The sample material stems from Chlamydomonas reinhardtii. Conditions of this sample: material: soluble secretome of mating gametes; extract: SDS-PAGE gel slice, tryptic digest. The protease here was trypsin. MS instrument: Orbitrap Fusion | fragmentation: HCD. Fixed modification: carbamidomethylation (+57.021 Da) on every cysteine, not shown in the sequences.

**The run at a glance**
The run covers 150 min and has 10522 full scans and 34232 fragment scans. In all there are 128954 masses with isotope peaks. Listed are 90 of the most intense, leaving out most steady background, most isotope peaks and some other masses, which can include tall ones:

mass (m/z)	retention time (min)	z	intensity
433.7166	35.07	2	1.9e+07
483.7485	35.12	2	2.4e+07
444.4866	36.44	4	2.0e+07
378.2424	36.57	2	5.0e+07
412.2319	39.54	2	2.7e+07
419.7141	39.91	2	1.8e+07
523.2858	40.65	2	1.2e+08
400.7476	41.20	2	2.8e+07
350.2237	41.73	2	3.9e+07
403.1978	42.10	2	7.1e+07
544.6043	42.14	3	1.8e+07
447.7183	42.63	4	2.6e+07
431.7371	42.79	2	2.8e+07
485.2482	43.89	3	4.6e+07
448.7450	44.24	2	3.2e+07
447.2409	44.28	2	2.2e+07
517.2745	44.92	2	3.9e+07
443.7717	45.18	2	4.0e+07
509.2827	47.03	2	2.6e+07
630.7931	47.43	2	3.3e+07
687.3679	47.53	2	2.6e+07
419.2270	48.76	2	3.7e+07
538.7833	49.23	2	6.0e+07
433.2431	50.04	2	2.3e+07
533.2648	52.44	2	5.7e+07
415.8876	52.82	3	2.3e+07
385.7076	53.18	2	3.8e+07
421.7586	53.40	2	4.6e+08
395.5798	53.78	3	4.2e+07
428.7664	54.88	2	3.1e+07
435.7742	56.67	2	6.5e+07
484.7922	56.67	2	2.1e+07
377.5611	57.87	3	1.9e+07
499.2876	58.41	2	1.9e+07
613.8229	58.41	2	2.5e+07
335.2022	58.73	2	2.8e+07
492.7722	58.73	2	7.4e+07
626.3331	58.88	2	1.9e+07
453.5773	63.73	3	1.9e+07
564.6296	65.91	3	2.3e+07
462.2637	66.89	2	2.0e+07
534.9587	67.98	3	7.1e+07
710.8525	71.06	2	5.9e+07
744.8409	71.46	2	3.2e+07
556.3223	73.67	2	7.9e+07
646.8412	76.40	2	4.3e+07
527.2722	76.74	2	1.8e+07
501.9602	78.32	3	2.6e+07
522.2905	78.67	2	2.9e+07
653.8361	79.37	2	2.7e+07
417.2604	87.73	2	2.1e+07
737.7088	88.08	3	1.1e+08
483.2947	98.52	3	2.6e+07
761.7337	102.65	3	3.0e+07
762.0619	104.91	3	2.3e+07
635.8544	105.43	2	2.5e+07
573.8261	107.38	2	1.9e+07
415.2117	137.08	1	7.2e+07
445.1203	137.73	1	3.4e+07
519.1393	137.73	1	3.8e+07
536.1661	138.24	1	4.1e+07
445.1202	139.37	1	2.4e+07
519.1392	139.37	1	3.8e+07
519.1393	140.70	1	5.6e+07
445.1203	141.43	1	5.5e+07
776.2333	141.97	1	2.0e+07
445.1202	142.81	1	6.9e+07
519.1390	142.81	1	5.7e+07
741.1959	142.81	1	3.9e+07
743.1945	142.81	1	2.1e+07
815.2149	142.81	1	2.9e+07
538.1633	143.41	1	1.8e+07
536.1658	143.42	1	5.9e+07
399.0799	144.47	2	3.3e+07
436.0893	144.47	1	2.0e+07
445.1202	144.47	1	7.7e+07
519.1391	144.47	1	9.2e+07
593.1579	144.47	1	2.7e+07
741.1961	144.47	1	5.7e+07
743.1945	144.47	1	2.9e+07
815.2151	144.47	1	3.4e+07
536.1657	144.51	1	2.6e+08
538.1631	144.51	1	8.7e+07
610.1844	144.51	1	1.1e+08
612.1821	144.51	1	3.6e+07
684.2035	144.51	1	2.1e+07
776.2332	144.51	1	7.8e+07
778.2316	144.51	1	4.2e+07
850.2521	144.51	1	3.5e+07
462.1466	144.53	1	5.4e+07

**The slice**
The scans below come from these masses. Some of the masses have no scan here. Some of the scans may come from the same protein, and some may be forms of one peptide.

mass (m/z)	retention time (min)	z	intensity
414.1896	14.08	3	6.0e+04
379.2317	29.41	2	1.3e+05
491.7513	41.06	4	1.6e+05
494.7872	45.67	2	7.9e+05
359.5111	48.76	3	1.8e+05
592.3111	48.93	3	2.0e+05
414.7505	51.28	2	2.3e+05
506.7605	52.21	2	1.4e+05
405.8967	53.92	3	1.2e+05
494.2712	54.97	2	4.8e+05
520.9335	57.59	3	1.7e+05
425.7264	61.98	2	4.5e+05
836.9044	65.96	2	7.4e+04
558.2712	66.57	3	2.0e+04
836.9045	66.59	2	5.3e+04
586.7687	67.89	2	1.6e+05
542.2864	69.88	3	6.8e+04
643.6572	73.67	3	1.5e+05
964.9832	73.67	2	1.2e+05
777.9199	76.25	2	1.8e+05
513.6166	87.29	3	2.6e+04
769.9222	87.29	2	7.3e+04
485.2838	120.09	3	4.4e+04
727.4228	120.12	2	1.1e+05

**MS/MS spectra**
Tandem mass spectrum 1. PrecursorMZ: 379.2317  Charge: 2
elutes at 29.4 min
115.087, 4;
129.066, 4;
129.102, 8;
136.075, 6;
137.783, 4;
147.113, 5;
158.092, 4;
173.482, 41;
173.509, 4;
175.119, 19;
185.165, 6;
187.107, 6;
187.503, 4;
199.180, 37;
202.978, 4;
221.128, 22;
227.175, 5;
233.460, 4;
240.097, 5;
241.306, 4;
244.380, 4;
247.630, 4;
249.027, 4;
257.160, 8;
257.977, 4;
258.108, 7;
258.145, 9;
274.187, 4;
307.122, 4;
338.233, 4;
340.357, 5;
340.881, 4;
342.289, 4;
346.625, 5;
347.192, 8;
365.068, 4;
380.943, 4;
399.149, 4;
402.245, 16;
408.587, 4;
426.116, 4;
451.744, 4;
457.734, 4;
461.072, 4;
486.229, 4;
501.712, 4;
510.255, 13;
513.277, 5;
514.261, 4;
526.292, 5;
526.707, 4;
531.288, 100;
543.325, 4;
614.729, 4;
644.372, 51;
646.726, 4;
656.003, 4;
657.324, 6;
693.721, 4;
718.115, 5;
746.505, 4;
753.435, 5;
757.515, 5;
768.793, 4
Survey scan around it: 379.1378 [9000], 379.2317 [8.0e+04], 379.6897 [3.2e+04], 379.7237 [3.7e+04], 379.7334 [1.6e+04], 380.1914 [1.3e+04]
Peak labels: -
Call: unknown

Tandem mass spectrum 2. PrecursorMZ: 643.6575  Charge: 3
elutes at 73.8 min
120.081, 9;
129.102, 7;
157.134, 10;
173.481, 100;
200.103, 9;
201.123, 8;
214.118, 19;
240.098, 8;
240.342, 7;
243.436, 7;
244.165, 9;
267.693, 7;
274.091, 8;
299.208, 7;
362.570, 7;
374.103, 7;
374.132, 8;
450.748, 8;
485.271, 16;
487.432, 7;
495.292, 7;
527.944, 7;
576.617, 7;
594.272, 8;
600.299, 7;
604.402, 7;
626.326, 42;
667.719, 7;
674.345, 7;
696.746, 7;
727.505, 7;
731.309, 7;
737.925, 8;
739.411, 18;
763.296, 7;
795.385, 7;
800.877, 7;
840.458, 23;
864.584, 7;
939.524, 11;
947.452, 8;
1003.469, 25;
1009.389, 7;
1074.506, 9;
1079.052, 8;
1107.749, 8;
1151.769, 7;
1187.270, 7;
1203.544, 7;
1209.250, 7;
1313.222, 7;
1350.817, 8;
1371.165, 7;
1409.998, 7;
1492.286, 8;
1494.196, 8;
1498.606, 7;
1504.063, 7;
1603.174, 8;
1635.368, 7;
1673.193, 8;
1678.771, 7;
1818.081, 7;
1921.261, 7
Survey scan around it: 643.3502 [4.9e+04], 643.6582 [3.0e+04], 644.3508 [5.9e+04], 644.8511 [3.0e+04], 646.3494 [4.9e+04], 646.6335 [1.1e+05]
Peak labels: y10 1003.469, y11 +A 1074.506, y12 +E 1203.544, b3 +AAA 214.118, b6 +ISA 485.271, y1-H2O 129.102
Call: AAAISALQEAGGDENAALEK
P(correct): 90%

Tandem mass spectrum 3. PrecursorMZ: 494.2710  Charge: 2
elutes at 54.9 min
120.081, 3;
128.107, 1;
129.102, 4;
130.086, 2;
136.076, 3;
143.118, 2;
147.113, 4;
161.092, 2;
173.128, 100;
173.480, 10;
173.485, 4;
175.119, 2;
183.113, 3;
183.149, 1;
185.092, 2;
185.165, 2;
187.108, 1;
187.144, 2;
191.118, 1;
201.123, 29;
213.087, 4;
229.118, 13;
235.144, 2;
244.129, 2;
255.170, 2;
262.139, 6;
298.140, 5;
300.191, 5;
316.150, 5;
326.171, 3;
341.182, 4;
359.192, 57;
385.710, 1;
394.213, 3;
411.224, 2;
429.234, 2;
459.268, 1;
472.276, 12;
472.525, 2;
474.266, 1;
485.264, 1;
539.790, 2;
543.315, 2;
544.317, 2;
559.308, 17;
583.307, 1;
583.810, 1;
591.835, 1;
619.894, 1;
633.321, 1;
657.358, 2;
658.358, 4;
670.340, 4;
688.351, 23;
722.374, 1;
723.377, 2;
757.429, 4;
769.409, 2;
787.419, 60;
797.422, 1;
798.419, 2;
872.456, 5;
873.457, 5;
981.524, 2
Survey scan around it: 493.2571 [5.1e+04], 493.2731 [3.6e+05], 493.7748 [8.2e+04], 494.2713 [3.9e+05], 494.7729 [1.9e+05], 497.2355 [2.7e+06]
Peak labels: y1 +K 147.113, y2 +D 262.139, y3 +P 359.192, y4 +L 472.276, y5 +S 559.308, y6 +E 688.351, y7 +V 787.419, y7^2+ 394.213, b2 +SI 201.123, b3 +V 300.191, b4 +E 429.234, y1-H2O 129.102, y1-NH3 130.086, y2-H2O 244.129, y3-H2O 341.182, y6-H2O 670.340, y7-H2O 769.409, b2-H2O 183.113, b4-H2O 411.224, a2 173.128, precursor-H2O^2+ 485.264, int. PD-CO 185.092, int. PD 213.087, int. VE 229.118, int. VES-H2O 298.140, int. VES 316.150, int. LPD 326.171
Call: SIVESLPDK
P(correct): 99%

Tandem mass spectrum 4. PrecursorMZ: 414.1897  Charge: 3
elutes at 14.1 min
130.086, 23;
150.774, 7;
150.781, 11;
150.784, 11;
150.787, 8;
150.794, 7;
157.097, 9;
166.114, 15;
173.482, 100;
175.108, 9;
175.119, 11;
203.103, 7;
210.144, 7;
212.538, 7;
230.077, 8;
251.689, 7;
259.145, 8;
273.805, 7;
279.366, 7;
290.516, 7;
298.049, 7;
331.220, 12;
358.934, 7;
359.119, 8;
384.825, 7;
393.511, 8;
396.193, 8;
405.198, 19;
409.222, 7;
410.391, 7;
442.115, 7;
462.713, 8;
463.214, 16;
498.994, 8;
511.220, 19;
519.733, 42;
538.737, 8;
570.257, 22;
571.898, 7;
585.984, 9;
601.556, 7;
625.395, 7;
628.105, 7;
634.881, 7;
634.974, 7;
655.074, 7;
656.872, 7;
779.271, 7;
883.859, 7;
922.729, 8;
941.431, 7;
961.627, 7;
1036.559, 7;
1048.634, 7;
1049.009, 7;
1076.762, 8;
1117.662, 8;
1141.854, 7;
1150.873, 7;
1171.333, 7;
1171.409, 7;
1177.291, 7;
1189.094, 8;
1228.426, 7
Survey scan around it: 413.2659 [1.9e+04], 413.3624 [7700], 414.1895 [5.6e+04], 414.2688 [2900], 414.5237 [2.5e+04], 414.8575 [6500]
Peak labels: y1 +R 175.119, y2 +R 331.220, y2^2+ 166.114, y4^2+ +AD 259.145, y6^2+ +EY 405.198, y7^2+ +D 462.713, y8^2+ +N 519.733, y9^2+ +T 570.257, b2 +TT 203.103, y6-H2O^2+ 396.193, y8-NH3^2+ 511.220, a2 175.108, int. NDE 359.119
Call: TTNDEYADRR
P(correct): 99%

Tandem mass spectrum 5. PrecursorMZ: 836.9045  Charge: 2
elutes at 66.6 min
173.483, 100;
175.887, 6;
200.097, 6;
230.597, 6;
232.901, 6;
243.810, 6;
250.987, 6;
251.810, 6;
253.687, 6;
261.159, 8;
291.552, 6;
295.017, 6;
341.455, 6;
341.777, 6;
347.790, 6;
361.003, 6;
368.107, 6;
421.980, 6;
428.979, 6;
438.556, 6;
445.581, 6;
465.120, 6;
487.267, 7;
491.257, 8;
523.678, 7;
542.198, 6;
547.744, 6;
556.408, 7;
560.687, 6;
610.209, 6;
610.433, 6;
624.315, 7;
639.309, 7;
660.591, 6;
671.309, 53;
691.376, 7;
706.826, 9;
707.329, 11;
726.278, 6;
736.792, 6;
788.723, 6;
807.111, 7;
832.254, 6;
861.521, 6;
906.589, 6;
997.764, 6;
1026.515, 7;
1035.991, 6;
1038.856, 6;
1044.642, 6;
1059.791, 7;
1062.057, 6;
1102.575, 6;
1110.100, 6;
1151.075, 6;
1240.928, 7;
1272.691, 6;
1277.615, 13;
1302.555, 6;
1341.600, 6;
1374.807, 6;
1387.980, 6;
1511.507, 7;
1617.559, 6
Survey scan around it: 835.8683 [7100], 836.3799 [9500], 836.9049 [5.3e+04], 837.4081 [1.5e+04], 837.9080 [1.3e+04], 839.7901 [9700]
Peak labels: y4 491.257, y6 +TV 691.376, y11 1341.600, y11^2+ 671.309, y12^2+ +A 706.826, b2 +LF 261.159, y11-CH4SO 1277.615, y11-CH4SO^2+ 639.309, y12^2+ M+1 707.329
Call: LFAPQDM(ox)YTVSQTR
P(correct): 90%

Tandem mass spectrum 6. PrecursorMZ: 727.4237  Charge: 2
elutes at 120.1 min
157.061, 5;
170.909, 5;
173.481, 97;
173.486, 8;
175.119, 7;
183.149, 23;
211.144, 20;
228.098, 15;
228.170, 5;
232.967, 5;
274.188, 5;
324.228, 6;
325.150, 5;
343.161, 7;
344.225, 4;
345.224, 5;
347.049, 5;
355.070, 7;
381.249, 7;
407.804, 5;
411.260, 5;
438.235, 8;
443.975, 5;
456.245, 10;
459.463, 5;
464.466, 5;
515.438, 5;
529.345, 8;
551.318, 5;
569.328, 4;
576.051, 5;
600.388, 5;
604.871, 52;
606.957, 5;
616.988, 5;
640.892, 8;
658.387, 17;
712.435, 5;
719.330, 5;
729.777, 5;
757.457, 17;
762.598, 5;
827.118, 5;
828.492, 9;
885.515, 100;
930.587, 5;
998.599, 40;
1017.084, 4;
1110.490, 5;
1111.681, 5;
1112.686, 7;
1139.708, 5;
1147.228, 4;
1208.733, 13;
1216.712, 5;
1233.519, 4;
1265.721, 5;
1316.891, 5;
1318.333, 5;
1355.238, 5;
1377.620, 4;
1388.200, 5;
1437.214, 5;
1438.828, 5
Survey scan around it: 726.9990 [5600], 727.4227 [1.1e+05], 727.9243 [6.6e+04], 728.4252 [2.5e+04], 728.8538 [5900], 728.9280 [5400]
Peak labels: y1 +R 175.119, y3 +VA 345.224, y5 +AL 529.345, y6 +E 658.387, y7 +V 757.457, y8 +A 828.492, y9 +G 885.515, y10 +L 998.599, y11 +L 1111.681, y12 +P 1208.733, y12^2+ 604.871, b4 343.161, b5 +L 456.245, b6 +L 569.328, b2-H2O 157.061, b3-H2O 228.098, b4-H2O 325.150, b5-H2O 438.235, b6-H2O 551.318, int. PL-CO 183.149, int. PL 211.144, int. PLL 324.228, int. PLLG 381.249
Call: SSAPLLGAVEALVAR
P(correct): 99%

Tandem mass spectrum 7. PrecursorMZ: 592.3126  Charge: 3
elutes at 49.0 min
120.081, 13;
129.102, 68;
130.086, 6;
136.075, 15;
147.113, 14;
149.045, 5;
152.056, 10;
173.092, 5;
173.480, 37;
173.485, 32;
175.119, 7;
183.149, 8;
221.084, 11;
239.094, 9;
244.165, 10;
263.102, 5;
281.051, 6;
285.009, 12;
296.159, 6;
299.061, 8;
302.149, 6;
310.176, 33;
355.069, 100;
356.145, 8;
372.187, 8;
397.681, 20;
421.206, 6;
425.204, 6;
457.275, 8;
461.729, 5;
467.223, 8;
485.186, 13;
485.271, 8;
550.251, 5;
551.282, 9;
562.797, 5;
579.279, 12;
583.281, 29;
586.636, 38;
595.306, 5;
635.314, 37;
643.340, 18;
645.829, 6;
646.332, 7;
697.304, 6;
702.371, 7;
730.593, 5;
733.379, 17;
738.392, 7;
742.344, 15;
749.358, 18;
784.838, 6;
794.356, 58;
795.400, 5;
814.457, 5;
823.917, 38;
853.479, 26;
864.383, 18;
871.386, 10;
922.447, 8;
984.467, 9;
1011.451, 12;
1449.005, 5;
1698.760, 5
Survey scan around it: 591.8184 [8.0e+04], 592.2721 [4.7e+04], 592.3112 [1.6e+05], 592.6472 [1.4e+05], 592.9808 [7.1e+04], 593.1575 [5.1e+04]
Peak labels: y1 +K 147.113, y2 +Y 310.176, y5 +EEE 697.304, y6 +P 794.356, y6^2+ 397.681, y7 +K 922.447, y7^2+ 461.729, y10^2+ +GPI 595.306, y11^2+ +T 645.829, y12^2+ +I 702.371, y14^2+ +DA 795.400, y15^2+ +G 823.917, b4 372.187, b5 +I 485.271, b7 +TG 643.340, b9 +PI 853.479, b14^2+ 733.379, y1-H2O 129.102, y1-NH3 130.086, y3-H2O 421.206, y4-H2O 550.251, a5 457.275, precursor-NH3^3+ 586.636, int. PEE 356.145, int. PEEE 485.186, imm Y 136.075, y11^2+ M+1 646.332
Call: KGDAITGPIKPEEEYK
P(correct): 99%
Probable co-eluting peptide: ATFDNPAYER (2+, m/z 592.27): b2 173.092, y1 175.119, y3 467.223, y5 635.314, y6 749.358, y7 864.383, y8 1011.451

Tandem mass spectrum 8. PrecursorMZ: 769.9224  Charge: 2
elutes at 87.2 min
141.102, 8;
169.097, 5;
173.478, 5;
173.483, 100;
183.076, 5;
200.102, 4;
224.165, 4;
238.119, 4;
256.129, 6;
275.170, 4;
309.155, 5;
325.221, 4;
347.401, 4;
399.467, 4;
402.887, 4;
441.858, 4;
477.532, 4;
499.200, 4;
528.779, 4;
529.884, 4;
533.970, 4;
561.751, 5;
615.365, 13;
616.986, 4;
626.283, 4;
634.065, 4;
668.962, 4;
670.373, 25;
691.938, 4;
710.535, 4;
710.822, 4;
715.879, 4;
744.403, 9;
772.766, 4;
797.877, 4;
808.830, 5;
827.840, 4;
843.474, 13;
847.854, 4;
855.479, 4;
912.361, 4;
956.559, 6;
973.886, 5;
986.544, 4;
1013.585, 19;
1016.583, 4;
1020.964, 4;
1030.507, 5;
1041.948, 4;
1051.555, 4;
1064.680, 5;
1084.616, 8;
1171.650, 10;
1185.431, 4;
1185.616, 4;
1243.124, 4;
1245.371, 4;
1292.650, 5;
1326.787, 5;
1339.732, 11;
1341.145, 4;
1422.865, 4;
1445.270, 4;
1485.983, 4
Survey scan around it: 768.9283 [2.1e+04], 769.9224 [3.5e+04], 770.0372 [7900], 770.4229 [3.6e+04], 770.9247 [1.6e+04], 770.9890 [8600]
Peak labels: y5 615.365, y6 +E 744.403, y7 +V 843.474, y8 +I 956.559, y9 +G 1013.585, y10 +A 1084.616, y11 +S 1171.650, y13 +PA 1339.732, y13^2+ 670.373, b2 +AQ 200.102, b2-NH3 183.076, int. PAS-H2O 238.119, int. PAS 256.129
Call: AQPASAGIVEPLMVR
P(correct): 99%

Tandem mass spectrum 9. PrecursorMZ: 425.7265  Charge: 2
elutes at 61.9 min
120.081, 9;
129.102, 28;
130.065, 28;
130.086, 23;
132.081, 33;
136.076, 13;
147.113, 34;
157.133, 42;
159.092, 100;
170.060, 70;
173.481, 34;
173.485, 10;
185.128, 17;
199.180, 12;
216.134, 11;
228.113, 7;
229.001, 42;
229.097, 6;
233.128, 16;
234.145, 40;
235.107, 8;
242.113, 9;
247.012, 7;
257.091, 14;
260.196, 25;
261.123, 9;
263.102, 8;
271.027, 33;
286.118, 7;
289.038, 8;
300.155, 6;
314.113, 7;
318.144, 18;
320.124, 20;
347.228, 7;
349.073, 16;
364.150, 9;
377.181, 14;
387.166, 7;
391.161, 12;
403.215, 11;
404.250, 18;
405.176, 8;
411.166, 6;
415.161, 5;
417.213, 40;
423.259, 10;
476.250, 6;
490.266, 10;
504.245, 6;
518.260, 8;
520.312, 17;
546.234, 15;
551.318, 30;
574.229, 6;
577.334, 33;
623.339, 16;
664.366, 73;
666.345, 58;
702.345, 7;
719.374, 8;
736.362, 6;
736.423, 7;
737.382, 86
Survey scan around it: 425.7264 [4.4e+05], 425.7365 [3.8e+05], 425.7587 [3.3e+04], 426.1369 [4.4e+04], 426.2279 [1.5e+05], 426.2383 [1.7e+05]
Peak labels: y1 +K 147.113, y2 +L 260.196, y3 +Y 423.259, y4 +P 520.312, y5 +G 577.334, y6 +S 664.366, y1-H2O 129.102, y1-NH3 130.086, precursor-NH3^2+ 417.213, int. SGP 242.113, int. GPY 318.144, int. SGPY 405.176, imm Y 136.076, imm W 159.092
Call: WSGPYLK
P(correct): 99%

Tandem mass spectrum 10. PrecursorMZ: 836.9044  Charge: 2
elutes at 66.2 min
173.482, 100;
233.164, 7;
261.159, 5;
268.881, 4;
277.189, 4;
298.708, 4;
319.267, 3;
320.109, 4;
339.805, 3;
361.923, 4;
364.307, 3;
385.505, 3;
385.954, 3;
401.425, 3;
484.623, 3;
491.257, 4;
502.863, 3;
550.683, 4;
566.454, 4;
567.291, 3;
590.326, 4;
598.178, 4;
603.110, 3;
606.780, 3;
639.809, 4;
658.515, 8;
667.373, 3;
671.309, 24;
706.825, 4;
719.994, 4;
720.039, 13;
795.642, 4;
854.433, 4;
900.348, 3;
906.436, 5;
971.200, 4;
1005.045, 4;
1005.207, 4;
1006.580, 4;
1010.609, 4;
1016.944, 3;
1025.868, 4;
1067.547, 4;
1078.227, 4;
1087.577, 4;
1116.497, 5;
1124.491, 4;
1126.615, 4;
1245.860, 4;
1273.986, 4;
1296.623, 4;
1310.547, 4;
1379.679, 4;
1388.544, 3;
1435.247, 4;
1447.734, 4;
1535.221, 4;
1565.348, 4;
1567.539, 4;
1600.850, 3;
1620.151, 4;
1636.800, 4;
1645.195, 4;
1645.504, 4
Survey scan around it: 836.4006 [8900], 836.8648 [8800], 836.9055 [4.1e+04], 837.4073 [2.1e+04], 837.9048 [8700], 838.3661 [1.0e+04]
The same precursor as scan 5 and at about the same time. Shared peaks include scan 5's b2, y4, y11^2+ and y12^2+.
Peak labels: y4 491.257, y5 +V 590.326, y7 +YT 854.433, y9 +DM(ox) 1116.497, y11^2+ +PQ 671.309, y12^2+ +A 706.825, b2 +LF 261.159, a2 233.164
Call: LFAPQDM(ox)YTVSQTR
P(correct): 90%

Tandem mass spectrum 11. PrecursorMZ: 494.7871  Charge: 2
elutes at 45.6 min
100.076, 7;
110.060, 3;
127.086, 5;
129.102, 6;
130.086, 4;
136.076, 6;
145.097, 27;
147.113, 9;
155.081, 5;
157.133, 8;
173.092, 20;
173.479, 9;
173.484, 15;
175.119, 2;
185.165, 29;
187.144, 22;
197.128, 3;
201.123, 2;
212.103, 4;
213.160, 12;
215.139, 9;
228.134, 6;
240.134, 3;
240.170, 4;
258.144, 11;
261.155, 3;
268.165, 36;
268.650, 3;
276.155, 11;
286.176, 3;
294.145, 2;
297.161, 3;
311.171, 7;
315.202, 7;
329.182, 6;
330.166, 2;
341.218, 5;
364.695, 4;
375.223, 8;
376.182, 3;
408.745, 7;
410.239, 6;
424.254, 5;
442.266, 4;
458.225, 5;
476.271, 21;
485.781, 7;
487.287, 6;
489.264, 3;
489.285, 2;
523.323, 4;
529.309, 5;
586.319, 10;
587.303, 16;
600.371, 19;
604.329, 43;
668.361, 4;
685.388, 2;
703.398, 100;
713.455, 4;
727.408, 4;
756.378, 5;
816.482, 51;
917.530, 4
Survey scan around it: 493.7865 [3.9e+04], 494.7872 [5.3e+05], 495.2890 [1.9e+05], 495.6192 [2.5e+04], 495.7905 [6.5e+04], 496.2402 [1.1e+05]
Peak labels: y1 +K 147.113, y2 +E 276.155, y3 +V 375.223, y4 +T 476.271, y5 +Q 604.329, y6 +V 703.398, y7 +I 816.482, y7^2+ 408.745, y8 +T 917.530, b2 +AT 173.092, b3 +I 286.176, y1-H2O 129.102, y1-NH3 130.086, y2-H2O 258.144, y5-H2O 586.319, y5-NH3 587.303, y6-H2O 685.388, b2-H2O 155.081, b3-H2O 268.165, a2 145.097, precursor-H2O^2+ 485.781, int. IV-CO 185.165, int. TI-CO 187.144, int. TI-H2O 197.128, int. TV 201.123, int. IV 213.160, int. TI 215.139, int. VQ 228.134, int. VQT-H2O 311.171, int. VQT 329.182, int. TVE 330.166, int. IVQ 341.218, int. TIVQ 442.266, int. QTVE 458.225
Call: ATIVQTVEK
P(correct): 99%

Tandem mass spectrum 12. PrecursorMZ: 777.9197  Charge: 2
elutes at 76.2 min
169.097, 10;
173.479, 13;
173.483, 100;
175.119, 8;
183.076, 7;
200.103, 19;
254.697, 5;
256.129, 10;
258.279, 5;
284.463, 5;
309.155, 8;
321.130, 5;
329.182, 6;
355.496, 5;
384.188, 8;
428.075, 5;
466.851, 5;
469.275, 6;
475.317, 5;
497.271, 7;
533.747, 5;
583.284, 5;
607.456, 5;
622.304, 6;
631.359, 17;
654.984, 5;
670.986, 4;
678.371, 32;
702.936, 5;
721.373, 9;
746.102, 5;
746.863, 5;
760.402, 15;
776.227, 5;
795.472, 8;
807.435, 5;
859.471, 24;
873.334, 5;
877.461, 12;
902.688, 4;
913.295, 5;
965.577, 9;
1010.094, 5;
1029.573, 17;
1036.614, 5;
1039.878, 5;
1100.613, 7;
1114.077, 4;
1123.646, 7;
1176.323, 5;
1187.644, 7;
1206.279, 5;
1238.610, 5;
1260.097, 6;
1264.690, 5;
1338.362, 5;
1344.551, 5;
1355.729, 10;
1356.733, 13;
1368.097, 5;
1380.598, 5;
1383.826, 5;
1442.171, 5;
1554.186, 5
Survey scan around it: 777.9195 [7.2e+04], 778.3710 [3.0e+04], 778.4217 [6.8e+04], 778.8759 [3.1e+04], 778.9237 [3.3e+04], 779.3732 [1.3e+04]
Against scan 8, this peptide measures about 15.99 Da heavier. Shared peaks include that scan's b2. Shifted by that mass: that scan's y5 to 631.359, y6 to 760.402, y7 to 859.471, y9 to 1029.573, y10 to 1100.613.
Peak labels: y1 +R 175.119, y5 631.359, y6 +E 760.402, y7 +V 859.471, y9 +GI 1029.573, y10 +A 1100.613, y11 +S 1187.644, y13 +PA 1355.729, y13^2+ 678.371, b2 +AQ 200.103, b7 583.284, y7-CH4SO 795.472, y9-CH4SO 965.577, y10-CH4SO 1036.614, y11-CH4SO 1123.646, b2-NH3 183.076, int. PAS 256.129, int. SAGI 329.182, int. QPAS 384.188, int. PASAGI 497.271, y13 M+1 1356.733
Call: AQPASAGIVEPLM(ox)VR
P(correct): 98%

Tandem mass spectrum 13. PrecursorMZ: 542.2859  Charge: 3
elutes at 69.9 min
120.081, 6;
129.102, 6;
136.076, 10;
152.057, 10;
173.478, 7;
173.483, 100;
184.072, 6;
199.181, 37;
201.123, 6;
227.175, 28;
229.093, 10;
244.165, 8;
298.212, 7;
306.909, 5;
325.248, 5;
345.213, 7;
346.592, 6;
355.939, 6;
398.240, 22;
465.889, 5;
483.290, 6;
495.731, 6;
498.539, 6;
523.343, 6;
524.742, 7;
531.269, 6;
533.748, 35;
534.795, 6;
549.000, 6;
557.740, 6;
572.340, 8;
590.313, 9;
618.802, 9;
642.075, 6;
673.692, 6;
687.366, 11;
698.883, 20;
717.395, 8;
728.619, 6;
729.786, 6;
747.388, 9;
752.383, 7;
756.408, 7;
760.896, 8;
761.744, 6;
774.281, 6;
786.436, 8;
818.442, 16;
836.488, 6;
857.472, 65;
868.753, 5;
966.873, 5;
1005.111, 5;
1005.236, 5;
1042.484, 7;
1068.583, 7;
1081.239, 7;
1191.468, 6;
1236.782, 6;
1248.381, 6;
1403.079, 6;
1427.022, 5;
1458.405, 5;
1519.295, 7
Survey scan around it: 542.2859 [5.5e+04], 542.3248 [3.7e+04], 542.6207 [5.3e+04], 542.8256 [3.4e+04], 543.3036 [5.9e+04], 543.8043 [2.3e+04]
Peak labels: y2 +PK 244.165, y4 +PG 398.240, y7 +GYV 717.395, y8 +T 818.442, y10 +HL 1068.583, y10^2+ 534.795, y13^2+ +SLQ 698.883, b2 +NN 229.093, y1-H2O 129.102, y11-NH3^2+ 590.313, y14-NH3^2+ 747.388, imm Y 136.076
Call: NNSLQHLTGYVPGPK
P(correct): 90%
Probable co-eluting peptide: IIAVDINPTK (2+, m/z 542.32): b2 227.175, b3 298.212, y3 345.213, y5 572.340, y6 687.366, y7 786.436, b8 836.488, y8 857.472

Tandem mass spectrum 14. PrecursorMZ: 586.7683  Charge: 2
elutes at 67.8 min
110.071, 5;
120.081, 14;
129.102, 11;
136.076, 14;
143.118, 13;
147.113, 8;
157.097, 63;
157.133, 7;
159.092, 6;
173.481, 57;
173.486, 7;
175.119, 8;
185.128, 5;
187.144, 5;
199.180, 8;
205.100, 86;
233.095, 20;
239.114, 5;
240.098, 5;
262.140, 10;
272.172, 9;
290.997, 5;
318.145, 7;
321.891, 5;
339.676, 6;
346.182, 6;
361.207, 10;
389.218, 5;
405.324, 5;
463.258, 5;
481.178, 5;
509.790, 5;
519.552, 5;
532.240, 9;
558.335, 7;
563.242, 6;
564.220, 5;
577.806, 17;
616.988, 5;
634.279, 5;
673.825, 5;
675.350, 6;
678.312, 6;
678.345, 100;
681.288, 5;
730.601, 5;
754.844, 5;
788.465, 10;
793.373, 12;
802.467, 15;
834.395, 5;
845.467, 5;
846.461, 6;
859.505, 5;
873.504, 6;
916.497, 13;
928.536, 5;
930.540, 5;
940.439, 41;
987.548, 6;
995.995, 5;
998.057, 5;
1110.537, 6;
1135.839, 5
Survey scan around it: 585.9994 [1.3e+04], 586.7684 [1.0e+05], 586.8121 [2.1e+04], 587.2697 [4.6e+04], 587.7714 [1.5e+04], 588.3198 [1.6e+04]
Peak labels: y1 +K 147.113, y2 +D 262.140, y3 +V 361.207, y6 +PGY 678.345, y6^2+ 339.676, y7 +D 793.373, y8 +F 940.439, b2 +TM 233.095, y1-H2O 129.102, a2 205.100, int. PGY 318.145, int. PGYVD 532.240, imm F 120.081, imm Y 136.076
Call: TMFDPGYVDK
P(correct): 99%
Probable co-eluting peptide: QQAWTIVGGGR (2+, m/z 586.81): y1 175.119, y4 346.182, y6 558.335, y8 845.467, y9 916.497

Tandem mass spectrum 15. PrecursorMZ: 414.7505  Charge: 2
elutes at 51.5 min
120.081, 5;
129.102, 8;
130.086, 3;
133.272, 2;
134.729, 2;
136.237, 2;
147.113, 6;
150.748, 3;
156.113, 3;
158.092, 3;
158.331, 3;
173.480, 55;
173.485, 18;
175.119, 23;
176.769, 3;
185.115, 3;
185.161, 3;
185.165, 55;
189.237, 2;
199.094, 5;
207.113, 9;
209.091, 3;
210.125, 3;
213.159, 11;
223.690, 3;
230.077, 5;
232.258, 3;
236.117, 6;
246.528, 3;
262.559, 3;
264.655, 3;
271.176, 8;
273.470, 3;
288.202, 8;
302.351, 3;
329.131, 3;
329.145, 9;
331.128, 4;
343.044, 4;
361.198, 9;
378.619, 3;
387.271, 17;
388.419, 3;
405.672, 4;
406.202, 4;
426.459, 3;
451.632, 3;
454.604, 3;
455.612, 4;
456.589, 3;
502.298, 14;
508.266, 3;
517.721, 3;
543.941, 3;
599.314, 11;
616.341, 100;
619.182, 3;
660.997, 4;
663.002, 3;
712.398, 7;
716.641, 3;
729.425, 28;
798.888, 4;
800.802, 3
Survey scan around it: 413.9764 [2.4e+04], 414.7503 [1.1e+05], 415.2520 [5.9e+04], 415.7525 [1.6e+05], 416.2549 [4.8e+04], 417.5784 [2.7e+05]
Peak labels: y1 +R 175.119, y2 +I 288.202, y3 +V 387.271, y4 +D 502.298, y5 +N 616.341, y6 +L 729.425, b2 +VL 213.159, y1-NH3 158.092, y2-NH3 271.176, y5-NH3 599.314, y6-NH3 712.398, a2 185.165, int. ND 230.077, int. NDV 329.145
Call: VLNDVIR
P(correct): 99%

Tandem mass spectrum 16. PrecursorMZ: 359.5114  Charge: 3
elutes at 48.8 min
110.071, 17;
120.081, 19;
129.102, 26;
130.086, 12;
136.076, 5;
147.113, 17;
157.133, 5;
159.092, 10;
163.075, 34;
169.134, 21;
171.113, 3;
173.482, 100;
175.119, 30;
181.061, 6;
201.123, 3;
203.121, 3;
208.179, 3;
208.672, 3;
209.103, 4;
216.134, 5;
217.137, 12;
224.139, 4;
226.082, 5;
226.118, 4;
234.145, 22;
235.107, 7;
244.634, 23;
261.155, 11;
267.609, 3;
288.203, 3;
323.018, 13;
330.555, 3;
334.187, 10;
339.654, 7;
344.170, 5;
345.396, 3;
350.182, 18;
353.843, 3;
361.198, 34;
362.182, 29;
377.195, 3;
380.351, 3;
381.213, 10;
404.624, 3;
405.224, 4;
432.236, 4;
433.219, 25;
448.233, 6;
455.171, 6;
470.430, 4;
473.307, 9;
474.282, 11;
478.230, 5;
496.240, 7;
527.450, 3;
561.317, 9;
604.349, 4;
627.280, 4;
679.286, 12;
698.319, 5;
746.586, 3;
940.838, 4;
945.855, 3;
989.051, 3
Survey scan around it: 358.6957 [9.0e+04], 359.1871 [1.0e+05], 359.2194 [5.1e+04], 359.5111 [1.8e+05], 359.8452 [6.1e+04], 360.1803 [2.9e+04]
Peak labels: y1 +K 147.113, y2 +S 234.145, y3 +F 381.213, y4 +D 496.240, y5 +M 627.280, y6 +A 698.319, y1-H2O 129.102, y1-NH3 130.086, y2-H2O 216.134, y4-H2O 478.230, b2-H2O 224.139, b3-H2O 361.198, b3-NH3 362.182, b4-H2O 432.236, b4-NH3 433.219, b6-NH3 679.286, b6-H2O^2+ 339.654, int. HAMD 455.171, imm H 110.071, imm F 120.081
Call: QLHAMDFSK
P(correct): 99%

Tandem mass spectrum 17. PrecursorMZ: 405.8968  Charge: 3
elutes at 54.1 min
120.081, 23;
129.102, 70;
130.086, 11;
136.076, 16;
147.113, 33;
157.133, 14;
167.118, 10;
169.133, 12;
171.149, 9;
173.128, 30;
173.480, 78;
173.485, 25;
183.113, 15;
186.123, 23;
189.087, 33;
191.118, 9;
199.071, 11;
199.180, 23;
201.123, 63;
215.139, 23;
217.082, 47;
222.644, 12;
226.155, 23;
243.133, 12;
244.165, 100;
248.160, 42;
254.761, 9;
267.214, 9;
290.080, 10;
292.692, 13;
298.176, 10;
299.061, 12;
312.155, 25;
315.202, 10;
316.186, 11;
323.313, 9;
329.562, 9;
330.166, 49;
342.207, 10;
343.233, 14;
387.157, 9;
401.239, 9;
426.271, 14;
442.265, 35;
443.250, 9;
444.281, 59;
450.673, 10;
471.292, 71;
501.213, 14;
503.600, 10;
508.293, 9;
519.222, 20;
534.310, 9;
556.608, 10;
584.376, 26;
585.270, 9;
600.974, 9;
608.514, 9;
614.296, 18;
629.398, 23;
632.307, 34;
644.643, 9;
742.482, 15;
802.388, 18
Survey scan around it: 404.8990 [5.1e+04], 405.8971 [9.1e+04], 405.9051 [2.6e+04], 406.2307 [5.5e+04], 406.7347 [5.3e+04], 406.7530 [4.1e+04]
Peak labels: y1 +K 147.113, y2 +P 244.165, y3 +V 343.233, y5 +GA 471.292, y6 +I 584.376, y6^2+ 292.692, b4 519.222, b5 +I 632.307, y1-H2O 129.102, y1-NH3 130.086, y2-H2O 226.155, b4-H2O 501.213, b5-H2O 614.296
Call: KCETIIGAVPK
P(correct): 99%

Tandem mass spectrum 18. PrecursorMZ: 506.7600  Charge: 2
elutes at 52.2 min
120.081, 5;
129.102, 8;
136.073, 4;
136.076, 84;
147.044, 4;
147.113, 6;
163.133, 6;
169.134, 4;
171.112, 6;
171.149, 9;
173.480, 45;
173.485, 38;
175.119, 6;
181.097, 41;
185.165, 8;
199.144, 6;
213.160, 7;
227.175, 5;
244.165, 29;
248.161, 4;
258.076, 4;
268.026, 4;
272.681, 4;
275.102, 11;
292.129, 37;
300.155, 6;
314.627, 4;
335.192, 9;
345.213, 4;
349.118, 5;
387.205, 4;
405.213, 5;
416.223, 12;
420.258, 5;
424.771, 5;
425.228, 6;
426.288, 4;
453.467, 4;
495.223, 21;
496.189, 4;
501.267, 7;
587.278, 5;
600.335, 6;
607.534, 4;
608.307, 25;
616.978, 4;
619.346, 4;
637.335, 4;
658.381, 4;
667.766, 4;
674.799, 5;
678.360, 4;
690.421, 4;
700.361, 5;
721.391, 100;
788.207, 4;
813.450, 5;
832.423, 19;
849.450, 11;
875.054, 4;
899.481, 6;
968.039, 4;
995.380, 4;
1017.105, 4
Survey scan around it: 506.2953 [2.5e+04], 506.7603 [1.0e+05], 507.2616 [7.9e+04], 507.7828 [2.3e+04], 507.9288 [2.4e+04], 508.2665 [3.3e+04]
Peak labels: y1 +K 147.113, y2 +T 248.161, y3 +S 335.192, y4 +C 495.223, y5 +L 608.307, y6 +L 721.391, y7 +Q 849.450, y7^2+ 425.228, b2 +YQ 292.129, b3 +L 405.213, y1-H2O 129.102, y7-NH3 832.423, y7-H2O^2+ 416.223, b2-NH3 275.102, b3-H2O 387.205, b4-NH3 501.267, int. LL 227.175, int. CST 349.118, imm Y 136.076
Call: YQLLCSTK
P(correct): 99%

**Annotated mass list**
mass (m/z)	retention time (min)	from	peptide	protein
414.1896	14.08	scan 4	TTNDEYADRR	Protein OSCP1 (A0A2K3CR17)
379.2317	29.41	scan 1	not assigned	-
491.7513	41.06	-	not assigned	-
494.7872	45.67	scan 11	ATIVQTVEK	TRXM
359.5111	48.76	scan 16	QLHAMDFSK	Uroporphyrinogen decarboxylase (A0A2K3E068)
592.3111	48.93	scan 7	KGDAITGPIKPEEEYK	Protein OSCP1 (A0A2K3CR17)
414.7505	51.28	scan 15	VLNDVIR	Protein OSCP1 (A0A2K3CR17)
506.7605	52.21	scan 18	YQLLCSTK	Protein OSCP1 (A0A2K3CR17)
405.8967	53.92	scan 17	KCETIIGAVPK	TRXM
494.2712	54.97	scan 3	SIVESLPDK	Protein OSCP1 (A0A2K3CR17)
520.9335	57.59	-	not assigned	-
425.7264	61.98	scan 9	WSGPYLK	Uroporphyrinogen decarboxylase (A0A2K3E068)
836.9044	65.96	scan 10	LFAPQDM(ox)YTVSQTR	Protein OSCP1 (A0A2K3CR17)
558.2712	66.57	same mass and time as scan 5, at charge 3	LFAPQDM(ox)YTVSQTR	Protein OSCP1 (A0A2K3CR17)
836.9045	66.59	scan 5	LFAPQDM(ox)YTVSQTR	Protein OSCP1 (A0A2K3CR17)
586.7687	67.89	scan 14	TMFDPGYVDK	Protein OSCP1 (A0A2K3CR17)
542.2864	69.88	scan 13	NNSLQHLTGYVPGPK	E2 ubiquitin-conjugating enzyme (A0A2K3E7S5)
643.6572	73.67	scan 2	AAAISALQEAGGDENAALEK	E2 ubiquitin-conjugating enzyme (A0A2K3E7S5)
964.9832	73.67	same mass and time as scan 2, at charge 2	AAAISALQEAGGDENAALEK	E2 ubiquitin-conjugating enzyme (A0A2K3E7S5)
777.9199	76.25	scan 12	AQPASAGIVEPLM(ox)VR	Uroporphyrinogen decarboxylase (A0A2K3E068)
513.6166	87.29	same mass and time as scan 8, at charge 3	AQPASAGIVEPLMVR	Uroporphyrinogen decarboxylase (A0A2K3E068)
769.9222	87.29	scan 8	AQPASAGIVEPLMVR	Uroporphyrinogen decarboxylase (A0A2K3E068)
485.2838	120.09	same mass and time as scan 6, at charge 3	SSAPLLGAVEALVAR	Protein OSCP1 (A0A2K3CR17)
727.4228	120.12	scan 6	SSAPLLGAVEALVAR	Protein OSCP1 (A0A2K3CR17)

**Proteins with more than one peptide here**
- Scans 2 and 13: 2 peptides of E2 ubiquitin-conjugating enzyme (CHLRE_01g046850v5, A0A2K3E7S5). These scans cover residues 29-43 and 171-190 of its 193 residues.
- Scans 3, 4, 5, 6, 7, 10, 14, 15 and 18: 8 peptides of Protein OSCP1 (CHLRE_17g732100v5, A0A2K3CR17). These scans cover residues 33-63, 95-102, 119-142 and 250-275 of its 365 residues.
- Scans 8, 9, 12 and 16: 3 peptides of Uroporphyrinogen decarboxylase (CHLRE_02g076300v5, A0A2K3E068). These scans cover residues 35-49, 149-157 and 259-265 of its 344 residues.
- Scans 11 and 17: 2 peptides of Thioredoxin M-type, chloroplastic (TRXM, P23400). These scans cover residues 118-137 of its 140 residues.